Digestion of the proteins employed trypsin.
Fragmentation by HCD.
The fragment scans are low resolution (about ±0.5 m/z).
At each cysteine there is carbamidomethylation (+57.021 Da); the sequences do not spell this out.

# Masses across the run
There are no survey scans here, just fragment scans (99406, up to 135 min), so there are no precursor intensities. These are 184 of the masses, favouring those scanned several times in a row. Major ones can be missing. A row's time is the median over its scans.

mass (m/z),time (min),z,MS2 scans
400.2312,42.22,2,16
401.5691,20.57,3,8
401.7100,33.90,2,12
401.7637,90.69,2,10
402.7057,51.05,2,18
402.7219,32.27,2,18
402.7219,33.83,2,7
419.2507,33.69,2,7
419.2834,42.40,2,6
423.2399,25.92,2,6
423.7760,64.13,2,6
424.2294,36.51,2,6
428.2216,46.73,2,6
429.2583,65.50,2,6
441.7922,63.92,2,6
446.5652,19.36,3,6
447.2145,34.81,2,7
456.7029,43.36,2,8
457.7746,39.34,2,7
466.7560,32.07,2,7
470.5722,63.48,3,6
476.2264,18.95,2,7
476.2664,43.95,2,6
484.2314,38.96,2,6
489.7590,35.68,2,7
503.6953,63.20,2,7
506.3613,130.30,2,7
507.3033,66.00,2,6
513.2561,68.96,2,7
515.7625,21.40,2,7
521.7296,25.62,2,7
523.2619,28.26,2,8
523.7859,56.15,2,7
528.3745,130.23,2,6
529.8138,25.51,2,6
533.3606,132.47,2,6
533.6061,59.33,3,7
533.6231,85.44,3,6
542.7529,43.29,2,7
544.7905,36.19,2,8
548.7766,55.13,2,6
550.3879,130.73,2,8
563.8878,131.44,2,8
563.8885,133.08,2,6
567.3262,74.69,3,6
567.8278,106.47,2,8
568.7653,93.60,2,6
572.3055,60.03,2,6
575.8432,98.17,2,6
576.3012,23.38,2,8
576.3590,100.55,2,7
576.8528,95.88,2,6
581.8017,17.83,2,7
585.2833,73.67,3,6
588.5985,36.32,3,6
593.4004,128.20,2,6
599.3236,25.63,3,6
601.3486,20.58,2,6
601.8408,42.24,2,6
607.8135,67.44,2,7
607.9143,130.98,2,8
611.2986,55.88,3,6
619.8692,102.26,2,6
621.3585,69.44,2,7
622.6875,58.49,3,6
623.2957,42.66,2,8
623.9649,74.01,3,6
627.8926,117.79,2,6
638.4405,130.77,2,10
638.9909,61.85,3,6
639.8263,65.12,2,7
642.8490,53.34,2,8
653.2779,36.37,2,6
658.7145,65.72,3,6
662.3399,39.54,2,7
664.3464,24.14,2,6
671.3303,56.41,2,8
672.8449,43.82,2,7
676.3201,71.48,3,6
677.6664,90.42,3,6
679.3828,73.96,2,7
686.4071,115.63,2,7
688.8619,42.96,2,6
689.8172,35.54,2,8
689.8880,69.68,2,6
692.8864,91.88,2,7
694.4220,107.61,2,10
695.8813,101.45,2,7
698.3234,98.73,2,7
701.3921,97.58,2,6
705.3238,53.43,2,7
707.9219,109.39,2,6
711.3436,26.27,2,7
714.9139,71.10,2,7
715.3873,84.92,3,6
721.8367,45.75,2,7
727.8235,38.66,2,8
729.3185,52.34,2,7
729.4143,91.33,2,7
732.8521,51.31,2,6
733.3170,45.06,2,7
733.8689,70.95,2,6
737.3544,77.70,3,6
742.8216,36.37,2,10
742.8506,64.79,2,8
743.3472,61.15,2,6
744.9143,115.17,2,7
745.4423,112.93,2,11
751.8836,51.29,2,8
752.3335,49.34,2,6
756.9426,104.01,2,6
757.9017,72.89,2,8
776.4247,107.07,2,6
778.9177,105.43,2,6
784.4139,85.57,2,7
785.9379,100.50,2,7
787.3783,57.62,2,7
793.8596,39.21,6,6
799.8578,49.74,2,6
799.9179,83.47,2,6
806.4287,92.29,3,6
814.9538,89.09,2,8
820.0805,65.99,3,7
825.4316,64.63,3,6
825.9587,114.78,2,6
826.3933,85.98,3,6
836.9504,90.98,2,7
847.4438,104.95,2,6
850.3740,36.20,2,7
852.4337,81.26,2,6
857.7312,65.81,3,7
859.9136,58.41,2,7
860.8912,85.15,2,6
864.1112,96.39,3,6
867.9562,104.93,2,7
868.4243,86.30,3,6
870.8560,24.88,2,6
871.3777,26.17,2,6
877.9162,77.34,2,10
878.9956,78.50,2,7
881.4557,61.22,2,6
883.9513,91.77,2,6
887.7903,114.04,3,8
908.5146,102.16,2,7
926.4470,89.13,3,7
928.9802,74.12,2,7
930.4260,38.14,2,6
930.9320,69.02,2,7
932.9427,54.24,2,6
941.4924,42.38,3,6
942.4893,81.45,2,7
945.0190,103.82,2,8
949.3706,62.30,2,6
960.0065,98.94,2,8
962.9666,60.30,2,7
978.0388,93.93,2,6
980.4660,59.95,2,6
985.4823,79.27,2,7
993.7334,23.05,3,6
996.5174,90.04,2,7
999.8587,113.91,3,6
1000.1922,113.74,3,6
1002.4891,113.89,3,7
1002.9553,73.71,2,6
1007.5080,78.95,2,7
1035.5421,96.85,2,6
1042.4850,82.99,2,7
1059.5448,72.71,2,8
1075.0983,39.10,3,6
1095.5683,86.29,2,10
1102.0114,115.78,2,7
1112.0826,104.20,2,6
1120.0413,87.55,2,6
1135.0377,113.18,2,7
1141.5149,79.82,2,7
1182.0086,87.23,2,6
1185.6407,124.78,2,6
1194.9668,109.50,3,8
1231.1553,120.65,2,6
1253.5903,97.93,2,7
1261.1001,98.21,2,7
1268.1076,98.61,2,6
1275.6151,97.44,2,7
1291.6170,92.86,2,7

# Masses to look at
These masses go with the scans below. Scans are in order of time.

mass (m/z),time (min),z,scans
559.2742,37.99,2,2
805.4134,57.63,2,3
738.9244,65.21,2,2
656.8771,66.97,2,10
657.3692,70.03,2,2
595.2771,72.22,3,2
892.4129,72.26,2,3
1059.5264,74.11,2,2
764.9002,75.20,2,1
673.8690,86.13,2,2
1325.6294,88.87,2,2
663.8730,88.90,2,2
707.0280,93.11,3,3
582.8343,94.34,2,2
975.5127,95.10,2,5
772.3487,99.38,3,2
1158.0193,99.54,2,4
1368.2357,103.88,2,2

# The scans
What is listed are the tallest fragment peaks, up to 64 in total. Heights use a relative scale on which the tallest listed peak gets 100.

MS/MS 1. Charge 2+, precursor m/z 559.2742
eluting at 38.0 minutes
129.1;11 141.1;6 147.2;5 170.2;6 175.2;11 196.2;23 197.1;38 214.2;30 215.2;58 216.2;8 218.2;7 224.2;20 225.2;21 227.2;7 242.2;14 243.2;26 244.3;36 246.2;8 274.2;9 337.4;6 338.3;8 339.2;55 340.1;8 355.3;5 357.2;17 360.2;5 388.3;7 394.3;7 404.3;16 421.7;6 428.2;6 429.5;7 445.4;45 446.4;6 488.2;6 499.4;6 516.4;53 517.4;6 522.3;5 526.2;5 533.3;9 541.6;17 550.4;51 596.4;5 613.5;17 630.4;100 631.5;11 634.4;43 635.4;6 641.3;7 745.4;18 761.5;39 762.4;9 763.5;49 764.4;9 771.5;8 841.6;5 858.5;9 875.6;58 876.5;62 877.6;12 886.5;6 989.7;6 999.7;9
Likeliest peptide: ELNMNAGNVR - very strong
Ions assigned: y1 175.2, y2 274.2, y3 388.3, y4 445.4, y5 516.4, y6 630.4, y7 761.5, y8 875.6, b2 243.2, b3 357.2, b4 488.2, y5-NH3 499.4, y6-NH3 613.5, y8-NH3 858.5, b2-H2O 225.2, b3-H2O 339.2, a2 215.2, precursor-H2O++ 550.4, y4 isotope 446.4, y5 isotope 517.4, y6 isotope 631.5, y7 isotope 762.4

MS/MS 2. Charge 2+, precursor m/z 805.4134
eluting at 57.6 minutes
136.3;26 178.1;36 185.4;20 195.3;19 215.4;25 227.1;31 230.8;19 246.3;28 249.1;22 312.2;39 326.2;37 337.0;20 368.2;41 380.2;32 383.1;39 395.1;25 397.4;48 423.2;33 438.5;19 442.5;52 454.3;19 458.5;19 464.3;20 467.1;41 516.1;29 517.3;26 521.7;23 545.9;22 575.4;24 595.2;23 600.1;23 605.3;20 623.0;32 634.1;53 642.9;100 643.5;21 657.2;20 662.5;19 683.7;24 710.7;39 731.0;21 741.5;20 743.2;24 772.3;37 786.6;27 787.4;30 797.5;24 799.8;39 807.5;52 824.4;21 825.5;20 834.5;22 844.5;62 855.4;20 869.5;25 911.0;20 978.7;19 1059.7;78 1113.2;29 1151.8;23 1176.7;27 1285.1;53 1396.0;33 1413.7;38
Likeliest peptide: VPEPQTGDEVQALAR - very strong
Ions assigned: y2 246.3, y6 657.2, y7 786.6, y10 1059.7, y12++ 642.9, y13 1413.7, b3 326.2, b4 423.2, b8 824.4

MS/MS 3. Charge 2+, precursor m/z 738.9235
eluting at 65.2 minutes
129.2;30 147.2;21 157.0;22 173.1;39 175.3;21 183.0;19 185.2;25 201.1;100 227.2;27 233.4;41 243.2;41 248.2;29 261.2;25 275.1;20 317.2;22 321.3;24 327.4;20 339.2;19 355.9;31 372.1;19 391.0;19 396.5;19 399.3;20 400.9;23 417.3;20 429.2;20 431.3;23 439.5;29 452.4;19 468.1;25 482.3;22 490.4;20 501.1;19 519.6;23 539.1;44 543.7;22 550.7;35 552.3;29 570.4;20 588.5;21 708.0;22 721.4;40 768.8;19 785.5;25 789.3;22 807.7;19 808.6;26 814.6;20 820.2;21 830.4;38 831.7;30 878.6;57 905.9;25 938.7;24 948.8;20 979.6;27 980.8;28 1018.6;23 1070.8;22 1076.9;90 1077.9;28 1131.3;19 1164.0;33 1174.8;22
Likeliest peptide: AELSPTAPHILSLK - very strong
Ions assigned: y1 147.2, y7 807.7, y8 878.6, y9 979.6, y9++ 490.4, y10 1076.9, y10++ 539.1, y11 1164.0, b2 201.1, y1-H2O 129.2, b2-H2O 183.0, a2 173.1, y10 isotope 1077.9

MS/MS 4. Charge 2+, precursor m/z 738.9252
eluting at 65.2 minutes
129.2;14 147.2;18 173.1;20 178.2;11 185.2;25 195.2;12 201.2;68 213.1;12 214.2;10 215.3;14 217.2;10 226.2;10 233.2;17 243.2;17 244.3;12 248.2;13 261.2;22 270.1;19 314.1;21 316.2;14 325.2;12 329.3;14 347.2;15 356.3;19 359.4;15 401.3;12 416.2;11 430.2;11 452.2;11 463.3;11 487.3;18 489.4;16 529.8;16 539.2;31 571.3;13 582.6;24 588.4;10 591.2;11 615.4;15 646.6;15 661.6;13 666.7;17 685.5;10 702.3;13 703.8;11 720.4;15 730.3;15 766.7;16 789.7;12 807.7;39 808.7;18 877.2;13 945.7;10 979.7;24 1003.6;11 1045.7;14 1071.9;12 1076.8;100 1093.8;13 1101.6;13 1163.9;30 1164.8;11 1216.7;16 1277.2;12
Same precursor as scan 3 and at about the same time. Recurring here: that scan's b2, y1, y7, y9, y10, y10++ and y11.
Likeliest peptide: AELSPTAPHILSLK - very strong
Ions assigned: y1 147.2, y3 347.2, y7 807.7, y9 979.7, y10 1076.8, y10++ 539.2, y11 1163.9, y11++ 582.6, b2 201.2, b3 314.1, b4 401.3, y1-H2O 129.2, a2 173.1, precursor-H2O++ 730.3, y7 isotope 808.7, y11 isotope 1164.8

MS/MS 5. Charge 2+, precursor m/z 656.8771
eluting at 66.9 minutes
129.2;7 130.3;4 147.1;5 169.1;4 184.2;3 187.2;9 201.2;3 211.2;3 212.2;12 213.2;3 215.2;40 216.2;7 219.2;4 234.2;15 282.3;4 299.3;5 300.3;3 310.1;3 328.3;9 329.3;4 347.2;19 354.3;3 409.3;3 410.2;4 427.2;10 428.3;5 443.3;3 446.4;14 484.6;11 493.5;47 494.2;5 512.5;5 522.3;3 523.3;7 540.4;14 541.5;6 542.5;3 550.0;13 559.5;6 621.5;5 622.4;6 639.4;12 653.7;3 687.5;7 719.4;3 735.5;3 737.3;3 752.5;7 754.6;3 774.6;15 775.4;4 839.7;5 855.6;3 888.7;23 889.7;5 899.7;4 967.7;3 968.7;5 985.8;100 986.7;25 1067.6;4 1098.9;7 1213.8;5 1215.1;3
Likeliest peptide: VDLPNSQIVLSK - very strong
Ions assigned: y1 147.1, y2 234.2, y3 347.2, y4 446.4, y5 559.5, y6 687.5, y7 774.6, y8 888.7, y9 985.8, y9++ 493.5, y10++ 550.0, y11 1213.8, b2 215.2, b3 328.3, b7 754.6, y1-H2O 129.2, y9-H2O 967.7, y9-NH3 968.7, y9-H2O++ 484.6, b5-NH3 522.3, b7-NH3 737.3, a2 187.2, y7 isotope 775.4, y8 isotope 889.7, y9 isotope 986.7

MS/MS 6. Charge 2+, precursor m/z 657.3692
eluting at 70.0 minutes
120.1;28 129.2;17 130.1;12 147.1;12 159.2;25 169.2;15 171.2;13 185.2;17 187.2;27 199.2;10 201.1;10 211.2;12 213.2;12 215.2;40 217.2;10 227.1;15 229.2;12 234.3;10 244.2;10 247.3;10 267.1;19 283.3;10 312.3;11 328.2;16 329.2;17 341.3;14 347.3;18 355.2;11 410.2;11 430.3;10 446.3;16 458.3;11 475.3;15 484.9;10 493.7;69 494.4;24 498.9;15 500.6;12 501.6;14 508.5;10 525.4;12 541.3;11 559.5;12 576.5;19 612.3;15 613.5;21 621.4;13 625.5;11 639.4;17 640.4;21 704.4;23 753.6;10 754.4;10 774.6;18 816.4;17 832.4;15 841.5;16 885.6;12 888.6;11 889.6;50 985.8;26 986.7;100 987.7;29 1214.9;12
Relative to scan 5, the neutral mass is about 0.98 Da heavier. Shared peaks include that scan's b3, y1, y2, y3, y4, y5, y7 and y9++.
Likeliest peptide: VDLPN(deam)SQIVLSK - strong
Ions assigned: y1 147.1, y2 234.3, y3 347.3, y4 446.3, y5 559.5, y7 774.6, y8 889.6, y9 986.7, y9++ 493.7, y11 1214.9, b2 215.2, b3 328.2, y1-H2O 129.2, y2-NH3 217.2, a2 187.2, y9 isotope 987.7

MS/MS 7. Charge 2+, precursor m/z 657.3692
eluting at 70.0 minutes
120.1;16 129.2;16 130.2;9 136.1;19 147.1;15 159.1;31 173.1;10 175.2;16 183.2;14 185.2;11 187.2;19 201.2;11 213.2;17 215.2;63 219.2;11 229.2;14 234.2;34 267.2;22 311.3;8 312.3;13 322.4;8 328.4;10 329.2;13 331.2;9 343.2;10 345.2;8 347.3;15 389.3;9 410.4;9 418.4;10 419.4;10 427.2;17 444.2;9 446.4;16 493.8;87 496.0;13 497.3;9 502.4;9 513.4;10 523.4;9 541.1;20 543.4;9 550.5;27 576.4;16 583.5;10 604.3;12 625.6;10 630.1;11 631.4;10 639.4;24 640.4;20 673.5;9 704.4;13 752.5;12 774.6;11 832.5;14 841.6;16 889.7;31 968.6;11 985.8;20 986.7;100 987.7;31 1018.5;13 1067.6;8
Same precursor as scan 6 and at about the same time. Shared peaks include that scan's y1, y2, y3, y4, y7, y8, y9 and y9++.
Likeliest peptide: VDLPN(deam)SQIVLSK - strong
Ions assigned: y1 147.1, y2 234.2, y3 347.3, y4 446.4, y7 774.6, y8 889.7, y9 986.7, y9++ 493.8, y10++ 550.5, b2 215.2, b3 328.4, y1-H2O 129.2, y9-H2O 968.6, b5-NH3 523.4, a2 187.2, y9 isotope 987.7

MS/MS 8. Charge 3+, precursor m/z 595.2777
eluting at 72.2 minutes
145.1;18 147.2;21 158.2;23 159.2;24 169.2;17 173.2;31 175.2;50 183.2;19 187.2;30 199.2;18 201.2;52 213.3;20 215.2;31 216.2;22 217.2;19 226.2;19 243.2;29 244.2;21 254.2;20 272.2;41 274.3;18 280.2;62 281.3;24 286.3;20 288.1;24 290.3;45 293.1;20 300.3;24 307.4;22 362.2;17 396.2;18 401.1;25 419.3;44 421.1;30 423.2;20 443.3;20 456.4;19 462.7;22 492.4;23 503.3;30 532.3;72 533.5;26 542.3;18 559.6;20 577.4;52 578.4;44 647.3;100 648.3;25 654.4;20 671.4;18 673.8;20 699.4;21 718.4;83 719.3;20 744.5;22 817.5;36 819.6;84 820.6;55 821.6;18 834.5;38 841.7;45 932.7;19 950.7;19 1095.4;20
Likeliest peptide: VTNQVEYMTADIEDR - very strong
Ions assigned: y1 175.2, y2 290.3, y3 419.3, y4 532.3, y5 647.3, y6 718.4, b2 201.2, b4 443.3, b5 542.3, b7 834.5, b2-H2O 183.2, b6-NH3 654.4, a2 173.2, y1-NH3 or b3++ 158.2, b6 or y11++ 671.4, y4 isotope 533.5, y5 isotope 648.3, y6 isotope 719.3

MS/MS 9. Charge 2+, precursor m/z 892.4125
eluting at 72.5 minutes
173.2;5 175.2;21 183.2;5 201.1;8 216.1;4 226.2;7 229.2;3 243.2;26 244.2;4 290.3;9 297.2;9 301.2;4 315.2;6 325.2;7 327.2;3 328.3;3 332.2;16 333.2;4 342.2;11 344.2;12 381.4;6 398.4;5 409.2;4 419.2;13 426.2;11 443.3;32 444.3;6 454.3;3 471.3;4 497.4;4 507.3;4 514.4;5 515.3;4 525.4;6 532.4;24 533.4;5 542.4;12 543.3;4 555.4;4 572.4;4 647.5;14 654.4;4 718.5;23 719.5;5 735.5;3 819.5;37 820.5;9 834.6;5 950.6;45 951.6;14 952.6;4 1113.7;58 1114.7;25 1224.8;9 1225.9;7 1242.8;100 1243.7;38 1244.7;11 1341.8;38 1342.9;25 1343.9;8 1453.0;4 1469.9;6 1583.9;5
Same neutral mass as scan 8, at another charge and at about the same time. Shared peaks include scan 8's b5, b7, y1, y2, y3, y4, y5 and y6.
Likeliest peptide: VTNQVEYMTADIEDR - very strong
Ions assigned: y1 175.2, y2 290.3, y3 419.2, y4 532.4, y5 647.5, y6 718.5, y7 819.5, y8 950.6, y9 1113.7, y10 1242.8, y11 1341.8, y12 1469.9, y12++ 735.5, y13 1583.9, b2 201.1, b3 315.2, b4 443.3, b5 542.4, b7 834.6, b2-H2O 183.2, b3-H2O 297.2, b4-NH3 426.2, b5-NH3 525.4, b6-NH3 654.4, a2 173.2, y10-H2O or a11 1224.8, b4 isotope 444.3, y4 isotope 533.4, b5 isotope 543.3, y6 isotope 719.5, y7 isotope 820.5, y8 isotope 951.6, y9 isotope 1114.7, y10 isotope 1243.7, y11 isotope 1342.9

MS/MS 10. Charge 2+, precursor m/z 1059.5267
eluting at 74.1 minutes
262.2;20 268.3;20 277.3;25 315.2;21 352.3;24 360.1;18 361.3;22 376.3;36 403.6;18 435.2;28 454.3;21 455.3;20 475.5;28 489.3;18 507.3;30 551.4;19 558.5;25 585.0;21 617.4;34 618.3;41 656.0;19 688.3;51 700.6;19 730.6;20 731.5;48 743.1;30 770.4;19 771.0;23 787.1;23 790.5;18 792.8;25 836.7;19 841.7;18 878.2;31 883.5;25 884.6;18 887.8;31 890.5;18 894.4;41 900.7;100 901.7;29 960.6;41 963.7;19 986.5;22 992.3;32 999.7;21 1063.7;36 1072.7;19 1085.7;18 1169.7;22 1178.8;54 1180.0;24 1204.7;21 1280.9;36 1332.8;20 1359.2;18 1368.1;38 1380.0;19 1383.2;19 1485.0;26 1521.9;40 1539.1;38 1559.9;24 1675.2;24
Likeliest peptide: DTFAAQGTQLVVPADEATQR - strong
Ions assigned: y4 475.5, y7 790.5, y8 887.8, y9 986.5, y10 1085.7, y14 1485.0, y14++ 743.1, y17++ 878.2, b4 435.2, b8 792.8, b6-NH3 617.4

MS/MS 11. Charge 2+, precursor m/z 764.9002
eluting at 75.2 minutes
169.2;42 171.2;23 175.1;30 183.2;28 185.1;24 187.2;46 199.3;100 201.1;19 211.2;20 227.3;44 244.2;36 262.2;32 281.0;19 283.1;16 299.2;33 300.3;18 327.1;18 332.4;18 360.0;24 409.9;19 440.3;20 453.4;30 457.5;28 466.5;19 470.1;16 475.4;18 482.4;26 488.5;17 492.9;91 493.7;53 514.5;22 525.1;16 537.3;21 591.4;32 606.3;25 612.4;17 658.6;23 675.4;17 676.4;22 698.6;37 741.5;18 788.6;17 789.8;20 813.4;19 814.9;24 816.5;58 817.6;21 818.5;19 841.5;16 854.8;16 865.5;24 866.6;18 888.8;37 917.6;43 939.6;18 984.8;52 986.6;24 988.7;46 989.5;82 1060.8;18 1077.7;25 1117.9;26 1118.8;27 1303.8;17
Likeliest peptide: IANLEAQ(deam)LAEAQTR - very strong
Ions assigned: y1 175.1, y4 475.4, y6 675.4, y7 788.6, y8 917.6, y9 988.7, y10 1117.9, b2 185.1, b3 299.2, b6 612.4, b7 741.5

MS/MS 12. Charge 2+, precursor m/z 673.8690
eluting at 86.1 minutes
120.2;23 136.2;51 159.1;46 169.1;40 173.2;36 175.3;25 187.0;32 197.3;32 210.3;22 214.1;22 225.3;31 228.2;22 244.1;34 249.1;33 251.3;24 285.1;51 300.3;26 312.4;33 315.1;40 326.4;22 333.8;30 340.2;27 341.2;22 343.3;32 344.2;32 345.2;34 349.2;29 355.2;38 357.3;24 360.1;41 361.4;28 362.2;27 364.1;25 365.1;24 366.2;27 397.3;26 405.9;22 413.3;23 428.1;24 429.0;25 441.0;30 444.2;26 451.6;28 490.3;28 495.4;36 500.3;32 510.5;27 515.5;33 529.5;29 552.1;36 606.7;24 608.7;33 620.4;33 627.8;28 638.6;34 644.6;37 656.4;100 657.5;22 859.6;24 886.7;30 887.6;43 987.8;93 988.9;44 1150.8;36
Likeliest peptide: VPYTLEDLAAVR - very strong
Ions assigned: y1 175.3, y3 345.2, y5 529.5, y6 644.6, y8 886.7, y9 987.8, y10 1150.8, b2 197.3, b3 360.1, a2 169.1, immonium Y 136.2, y9 isotope 988.9

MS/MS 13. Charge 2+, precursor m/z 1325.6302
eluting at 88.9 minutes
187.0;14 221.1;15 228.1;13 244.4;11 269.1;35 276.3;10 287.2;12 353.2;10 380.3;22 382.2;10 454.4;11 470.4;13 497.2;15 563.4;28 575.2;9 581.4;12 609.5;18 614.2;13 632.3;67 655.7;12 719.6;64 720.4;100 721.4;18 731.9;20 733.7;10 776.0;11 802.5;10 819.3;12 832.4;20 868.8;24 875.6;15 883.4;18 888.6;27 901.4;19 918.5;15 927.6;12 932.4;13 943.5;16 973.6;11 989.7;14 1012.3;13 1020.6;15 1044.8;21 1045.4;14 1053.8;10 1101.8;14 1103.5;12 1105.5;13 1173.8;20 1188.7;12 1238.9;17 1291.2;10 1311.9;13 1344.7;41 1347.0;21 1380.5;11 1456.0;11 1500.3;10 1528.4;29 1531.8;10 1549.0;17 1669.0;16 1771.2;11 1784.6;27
Likeliest peptide: VQGYDLAGNASNVATSPTAIPVADCAS picked at isotope +1 - moderate
Ions assigned: y7 719.6, y8 832.4, y11 1101.8, y12 1188.7, b2 228.1, b5 563.4, b9 918.5, b10 989.7, b16 1549.0, b9-NH3 901.4, b12-NH3 1173.8, b16-NH3 1531.8

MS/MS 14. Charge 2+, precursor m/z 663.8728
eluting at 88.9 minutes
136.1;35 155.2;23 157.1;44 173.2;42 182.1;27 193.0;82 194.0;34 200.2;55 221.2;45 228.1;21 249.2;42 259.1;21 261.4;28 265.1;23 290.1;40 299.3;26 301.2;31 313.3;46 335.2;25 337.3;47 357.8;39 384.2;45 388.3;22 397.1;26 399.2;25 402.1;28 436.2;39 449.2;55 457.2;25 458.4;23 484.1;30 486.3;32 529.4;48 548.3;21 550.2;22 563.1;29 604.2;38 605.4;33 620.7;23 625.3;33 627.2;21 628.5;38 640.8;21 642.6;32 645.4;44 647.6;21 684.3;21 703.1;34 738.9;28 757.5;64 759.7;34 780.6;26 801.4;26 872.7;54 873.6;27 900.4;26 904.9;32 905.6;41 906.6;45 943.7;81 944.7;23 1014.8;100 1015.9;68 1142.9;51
Likeliest peptide: ALQAADDLAALVR - very strong
Ions assigned: y5 529.4, y6 642.6, y7 757.5, y8 872.7, y9 943.7, y10 1014.8, y11 1142.9, y12++ 628.5, b3 313.3, b4 384.2, y11-H2O++ 563.1, b8-H2O 780.6, a2 or y1-H2O 157.1, y8 isotope 873.6, y9 isotope 944.7, y10 isotope 1015.9

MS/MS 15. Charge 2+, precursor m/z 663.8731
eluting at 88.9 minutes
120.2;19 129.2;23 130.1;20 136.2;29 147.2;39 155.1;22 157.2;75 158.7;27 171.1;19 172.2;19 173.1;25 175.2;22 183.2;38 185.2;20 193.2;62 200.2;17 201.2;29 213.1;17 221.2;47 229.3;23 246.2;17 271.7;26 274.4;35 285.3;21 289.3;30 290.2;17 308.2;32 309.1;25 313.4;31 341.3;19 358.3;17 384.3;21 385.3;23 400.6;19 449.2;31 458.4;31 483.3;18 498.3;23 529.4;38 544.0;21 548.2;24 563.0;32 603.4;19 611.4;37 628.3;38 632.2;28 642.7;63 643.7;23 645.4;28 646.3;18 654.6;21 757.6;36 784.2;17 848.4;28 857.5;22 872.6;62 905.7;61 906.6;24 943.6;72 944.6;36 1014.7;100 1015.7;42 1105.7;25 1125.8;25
Same precursor as scan 14 and at about the same time. Recurring here: that scan's b3, b4, y5, y6, y7, y8, y9 and y10.
Likeliest peptide: ALQAADDLAALVR - very strong
Ions assigned: y1 175.2, y2 274.4, y4 458.4, y5 529.4, y6 642.7, y7 757.6, y8 872.6, y9 943.6, y10 1014.7, b2 185.2, b3 313.4, b4 384.3, a3 285.3, a2 or y1-H2O 157.2, y6 isotope 643.7, y9 isotope 944.6, y10 isotope 1015.7

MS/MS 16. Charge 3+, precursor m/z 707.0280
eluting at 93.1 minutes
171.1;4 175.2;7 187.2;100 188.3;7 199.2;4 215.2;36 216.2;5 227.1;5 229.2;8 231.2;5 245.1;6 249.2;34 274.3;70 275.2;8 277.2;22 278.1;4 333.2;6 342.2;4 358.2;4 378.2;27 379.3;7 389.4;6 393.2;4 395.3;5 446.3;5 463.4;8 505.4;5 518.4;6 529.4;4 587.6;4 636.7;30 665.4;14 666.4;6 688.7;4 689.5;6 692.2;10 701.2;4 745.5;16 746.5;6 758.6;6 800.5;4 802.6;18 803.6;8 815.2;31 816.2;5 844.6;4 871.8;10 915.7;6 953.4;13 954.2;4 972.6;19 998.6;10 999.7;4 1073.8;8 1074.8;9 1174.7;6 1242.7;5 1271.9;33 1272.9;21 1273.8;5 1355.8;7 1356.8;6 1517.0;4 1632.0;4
Likeliest peptide: TIYILDEPTTGLHFEDVR - very strong
Ions assigned: y1 175.2, y2 274.3, y3 389.4, y4 518.4, y5 665.4, y5++ 333.2, y6 802.6, y7 915.7, y8 972.6, y9 1073.8, y10 1174.7, y11 1271.9, y11++ 636.7, y13++ 758.6, y14++ 815.2, y15++ 871.8, y16++ 953.4, b2 215.2, b3 378.2, y12-H2O++ 692.2, a2 187.2, a4 463.4, b3 isotope 379.3, y5 isotope 666.4, y6 isotope 803.6, y11 isotope 1272.9

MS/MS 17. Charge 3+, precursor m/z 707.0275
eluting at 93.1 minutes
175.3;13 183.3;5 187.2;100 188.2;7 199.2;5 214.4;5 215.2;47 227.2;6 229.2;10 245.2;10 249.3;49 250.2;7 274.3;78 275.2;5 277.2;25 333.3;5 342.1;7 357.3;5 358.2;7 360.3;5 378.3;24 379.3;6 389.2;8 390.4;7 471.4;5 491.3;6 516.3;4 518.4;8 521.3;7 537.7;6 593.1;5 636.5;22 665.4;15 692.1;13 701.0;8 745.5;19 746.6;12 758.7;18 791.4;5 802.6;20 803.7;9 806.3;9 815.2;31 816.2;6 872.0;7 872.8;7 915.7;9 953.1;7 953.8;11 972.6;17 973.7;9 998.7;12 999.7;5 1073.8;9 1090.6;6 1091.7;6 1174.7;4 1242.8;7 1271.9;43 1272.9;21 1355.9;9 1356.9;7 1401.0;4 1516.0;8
Same precursor as scan 16 and at about the same time. Recurring here: scan 16's y8, y9, y10, y11, y11++, y13++, y14++ and y16++.
Likeliest peptide: TIYILDEPTTGLHFEDVR - very strong
Ions assigned: y1 175.3, y2 274.3, y3 389.2, y4 518.4, y5 665.4, y5++ 333.3, y6 802.6, y7 915.7, y8 972.6, y9 1073.8, y10 1174.7, y11 1271.9, y11++ 636.5, y12 1401.0, y12++ 701.0, y13 1516.0, y13++ 758.7, y14++ 815.2, y16++ 953.1, b2 215.2, b3 378.3, b4 491.3, y12-H2O++ 692.1, y14-H2O++ 806.3, a2 187.2, b3 isotope 379.3, y6 isotope 803.7, y8 isotope 973.7, y11 isotope 1272.9

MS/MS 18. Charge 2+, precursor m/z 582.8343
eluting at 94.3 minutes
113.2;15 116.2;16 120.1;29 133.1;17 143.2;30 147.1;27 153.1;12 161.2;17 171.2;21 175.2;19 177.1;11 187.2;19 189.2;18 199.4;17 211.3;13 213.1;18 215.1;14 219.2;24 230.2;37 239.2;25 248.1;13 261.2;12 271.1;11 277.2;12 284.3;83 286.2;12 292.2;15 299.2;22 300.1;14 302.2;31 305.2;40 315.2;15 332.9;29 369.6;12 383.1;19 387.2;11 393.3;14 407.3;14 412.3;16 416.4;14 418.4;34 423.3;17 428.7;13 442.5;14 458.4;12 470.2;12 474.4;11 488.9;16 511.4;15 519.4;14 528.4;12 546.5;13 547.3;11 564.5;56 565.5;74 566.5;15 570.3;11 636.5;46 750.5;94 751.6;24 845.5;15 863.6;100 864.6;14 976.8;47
Likeliest peptide: STLLNAFLGTK - very strong
Ions assigned: y1 147.1, y3 305.2, y4 418.4, y5 565.5, y6 636.5, y7 750.5, y8 863.6, y9 976.8, y9++ 488.9, b2 189.2, b3 302.2, b2-H2O 171.2, b3-H2O 284.3, b5-H2O 511.4, a2 161.2, immonium F 120.1, y5 isotope 566.5, y7 isotope 751.6, y8 isotope 864.6

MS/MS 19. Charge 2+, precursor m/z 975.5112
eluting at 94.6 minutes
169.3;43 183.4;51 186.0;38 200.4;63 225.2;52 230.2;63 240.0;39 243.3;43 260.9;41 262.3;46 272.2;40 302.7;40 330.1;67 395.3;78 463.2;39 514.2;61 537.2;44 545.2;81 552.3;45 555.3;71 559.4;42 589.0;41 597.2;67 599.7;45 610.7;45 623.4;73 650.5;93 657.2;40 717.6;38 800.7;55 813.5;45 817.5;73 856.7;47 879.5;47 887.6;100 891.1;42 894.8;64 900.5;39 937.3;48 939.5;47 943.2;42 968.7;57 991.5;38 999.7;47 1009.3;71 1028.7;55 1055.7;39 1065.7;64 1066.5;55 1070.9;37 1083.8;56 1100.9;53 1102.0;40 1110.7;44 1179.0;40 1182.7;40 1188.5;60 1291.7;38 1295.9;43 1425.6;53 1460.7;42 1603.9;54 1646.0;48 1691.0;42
Likeliest peptide: no confident match

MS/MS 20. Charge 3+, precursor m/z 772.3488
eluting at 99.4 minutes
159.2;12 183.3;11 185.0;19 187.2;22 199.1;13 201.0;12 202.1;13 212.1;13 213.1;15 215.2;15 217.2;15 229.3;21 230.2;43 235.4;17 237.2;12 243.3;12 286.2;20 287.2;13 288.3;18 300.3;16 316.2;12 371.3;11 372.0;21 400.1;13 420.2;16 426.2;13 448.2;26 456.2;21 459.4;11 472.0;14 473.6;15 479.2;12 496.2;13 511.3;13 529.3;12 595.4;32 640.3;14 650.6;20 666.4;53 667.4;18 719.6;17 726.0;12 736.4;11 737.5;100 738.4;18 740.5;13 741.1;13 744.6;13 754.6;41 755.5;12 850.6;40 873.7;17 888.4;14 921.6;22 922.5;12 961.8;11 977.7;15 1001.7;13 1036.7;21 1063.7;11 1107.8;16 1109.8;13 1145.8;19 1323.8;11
Likeliest peptide: DNLGAGTEYASEADALAAFDEGK - very strong
Ions assigned: y4 448.2, y5 595.4, y6 666.4, y7 737.5, y8 850.6, y9 921.6, y10 1036.7, y13 1323.8, b2 230.2, b2-H2O 212.1, b6-NH3 511.3, b8-H2O 740.5, a2 202.1, y6 isotope 667.4, y7 isotope 738.4, y9 isotope 922.5

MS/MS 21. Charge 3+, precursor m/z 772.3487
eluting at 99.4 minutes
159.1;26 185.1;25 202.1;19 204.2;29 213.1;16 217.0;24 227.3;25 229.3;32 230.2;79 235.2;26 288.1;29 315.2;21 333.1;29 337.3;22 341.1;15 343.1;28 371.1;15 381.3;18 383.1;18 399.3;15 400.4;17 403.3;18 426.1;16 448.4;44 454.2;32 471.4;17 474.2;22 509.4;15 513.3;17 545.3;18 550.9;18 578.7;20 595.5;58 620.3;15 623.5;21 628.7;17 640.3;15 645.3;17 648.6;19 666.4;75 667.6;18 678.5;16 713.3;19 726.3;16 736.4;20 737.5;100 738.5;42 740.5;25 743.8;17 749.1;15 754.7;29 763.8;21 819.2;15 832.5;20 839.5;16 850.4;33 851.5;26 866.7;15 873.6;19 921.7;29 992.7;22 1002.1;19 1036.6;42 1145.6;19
The same precursor as scan 20 and at about the same time. Recurring here: that scan's b2, y4, y5, y6, y7, y8, y9 and y10.
Likeliest peptide: DNLGAGTEYASEADALAAFDEGK - very strong
Ions assigned: y2 204.2, y4 448.4, y5 595.5, y6 666.4, y7 737.5, y8 850.4, y9 921.7, y10 1036.6, b2 230.2, b4 400.4, b5 471.4, b8-H2O 740.5, a2 202.1, y6 isotope 667.6, y7 isotope 738.5

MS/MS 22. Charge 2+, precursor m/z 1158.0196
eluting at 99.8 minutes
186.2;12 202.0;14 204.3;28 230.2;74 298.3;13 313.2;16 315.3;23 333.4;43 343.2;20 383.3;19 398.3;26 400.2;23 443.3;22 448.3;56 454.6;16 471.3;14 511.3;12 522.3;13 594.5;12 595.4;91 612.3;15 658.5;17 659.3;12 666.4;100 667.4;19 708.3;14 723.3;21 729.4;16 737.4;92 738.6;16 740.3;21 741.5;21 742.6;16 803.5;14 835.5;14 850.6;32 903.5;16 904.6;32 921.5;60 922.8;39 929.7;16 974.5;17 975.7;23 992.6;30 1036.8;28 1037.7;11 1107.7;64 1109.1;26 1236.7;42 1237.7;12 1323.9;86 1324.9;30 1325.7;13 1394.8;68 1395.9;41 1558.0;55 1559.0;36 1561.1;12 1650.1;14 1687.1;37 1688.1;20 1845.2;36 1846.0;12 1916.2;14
The same neutral mass as scan 20, in a different charge state and at about the same time. The peaks in common include that scan's b2, y4, y5, y6, y7, y8, y10 and y13.
Likeliest peptide: DNLGAGTEYASEADALAAFDEGK - very strong
Ions assigned: y2 204.3, y3 333.4, y4 448.3, y5 595.4, y6 666.4, y7 737.4, y8 850.6, y10 1036.8, y11 1107.7, y12 1236.7, y13 1323.9, y14 1394.8, y15 1558.0, y16 1687.1, y18 1845.2, b2 230.2, b3 343.2, b4 400.2, b5 471.3, b10 992.6, y2-H2O 186.2, b4-NH3 383.3, b6-NH3 511.3, b8-NH3 741.5, b9-H2O 903.5, b10-H2O 974.5, b10-NH3 975.7, a5 443.3, a3 or y3-H2O 315.3, b9-NH3 or y9-NH3 904.6, b9 or y9 921.5, y6 isotope 667.4, y7 isotope 738.6, y10 isotope 1037.7, y12 isotope 1237.7, y13 isotope 1324.9, y14 isotope 1395.9, y15 isotope 1559.0, y16 isotope 1688.1, y18 isotope 1846.0

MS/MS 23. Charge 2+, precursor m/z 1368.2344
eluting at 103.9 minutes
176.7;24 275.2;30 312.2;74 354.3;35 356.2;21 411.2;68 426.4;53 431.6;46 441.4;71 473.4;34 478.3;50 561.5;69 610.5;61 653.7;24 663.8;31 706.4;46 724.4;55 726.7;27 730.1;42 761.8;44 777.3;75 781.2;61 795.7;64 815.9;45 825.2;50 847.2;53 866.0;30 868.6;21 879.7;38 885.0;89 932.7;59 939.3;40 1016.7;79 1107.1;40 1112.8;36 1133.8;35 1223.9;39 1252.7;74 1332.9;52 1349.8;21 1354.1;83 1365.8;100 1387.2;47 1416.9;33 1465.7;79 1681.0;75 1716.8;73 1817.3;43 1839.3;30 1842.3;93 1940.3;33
Likeliest peptide: GQPLTVQATPDGALPADLVLASAGGSISK picked at isotope +1 - weak
Ions assigned: y8 706.4, y9 777.3, y21 1940.3, b7 724.4, b14 1349.8, a9 868.6

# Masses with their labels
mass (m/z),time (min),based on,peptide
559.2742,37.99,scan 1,ELNMNAGNVR
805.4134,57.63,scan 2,VPEPQTGDEVQALAR
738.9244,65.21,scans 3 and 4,AELSPTAPHILSLK
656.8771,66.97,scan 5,VDLPNSQIVLSK
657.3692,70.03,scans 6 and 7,VDLPN(deam)SQIVLSK
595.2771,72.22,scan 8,VTNQVEYMTADIEDR
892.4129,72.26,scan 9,VTNQVEYMTADIEDR
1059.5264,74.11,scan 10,DTFAAQGTQLVVPADEATQR
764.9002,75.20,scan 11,IANLEAQ(deam)LAEAQTR
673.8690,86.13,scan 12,VPYTLEDLAAVR
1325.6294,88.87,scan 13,VQGYDLAGNASNVATSPTAIPVADCAS picked at isotope +1 (uncertain)
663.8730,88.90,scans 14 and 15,ALQAADDLAALVR
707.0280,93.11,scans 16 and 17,TIYILDEPTTGLHFEDVR
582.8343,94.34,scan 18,STLLNAFLGTK
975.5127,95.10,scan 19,not assigned
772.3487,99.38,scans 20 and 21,DNLGAGTEYASEADALAAFDEGK
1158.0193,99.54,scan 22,DNLGAGTEYASEADALAAFDEGK
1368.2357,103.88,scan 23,GQPLTVQATPDGALPADLVLASAGGSISK picked at isotope +1 (uncertain)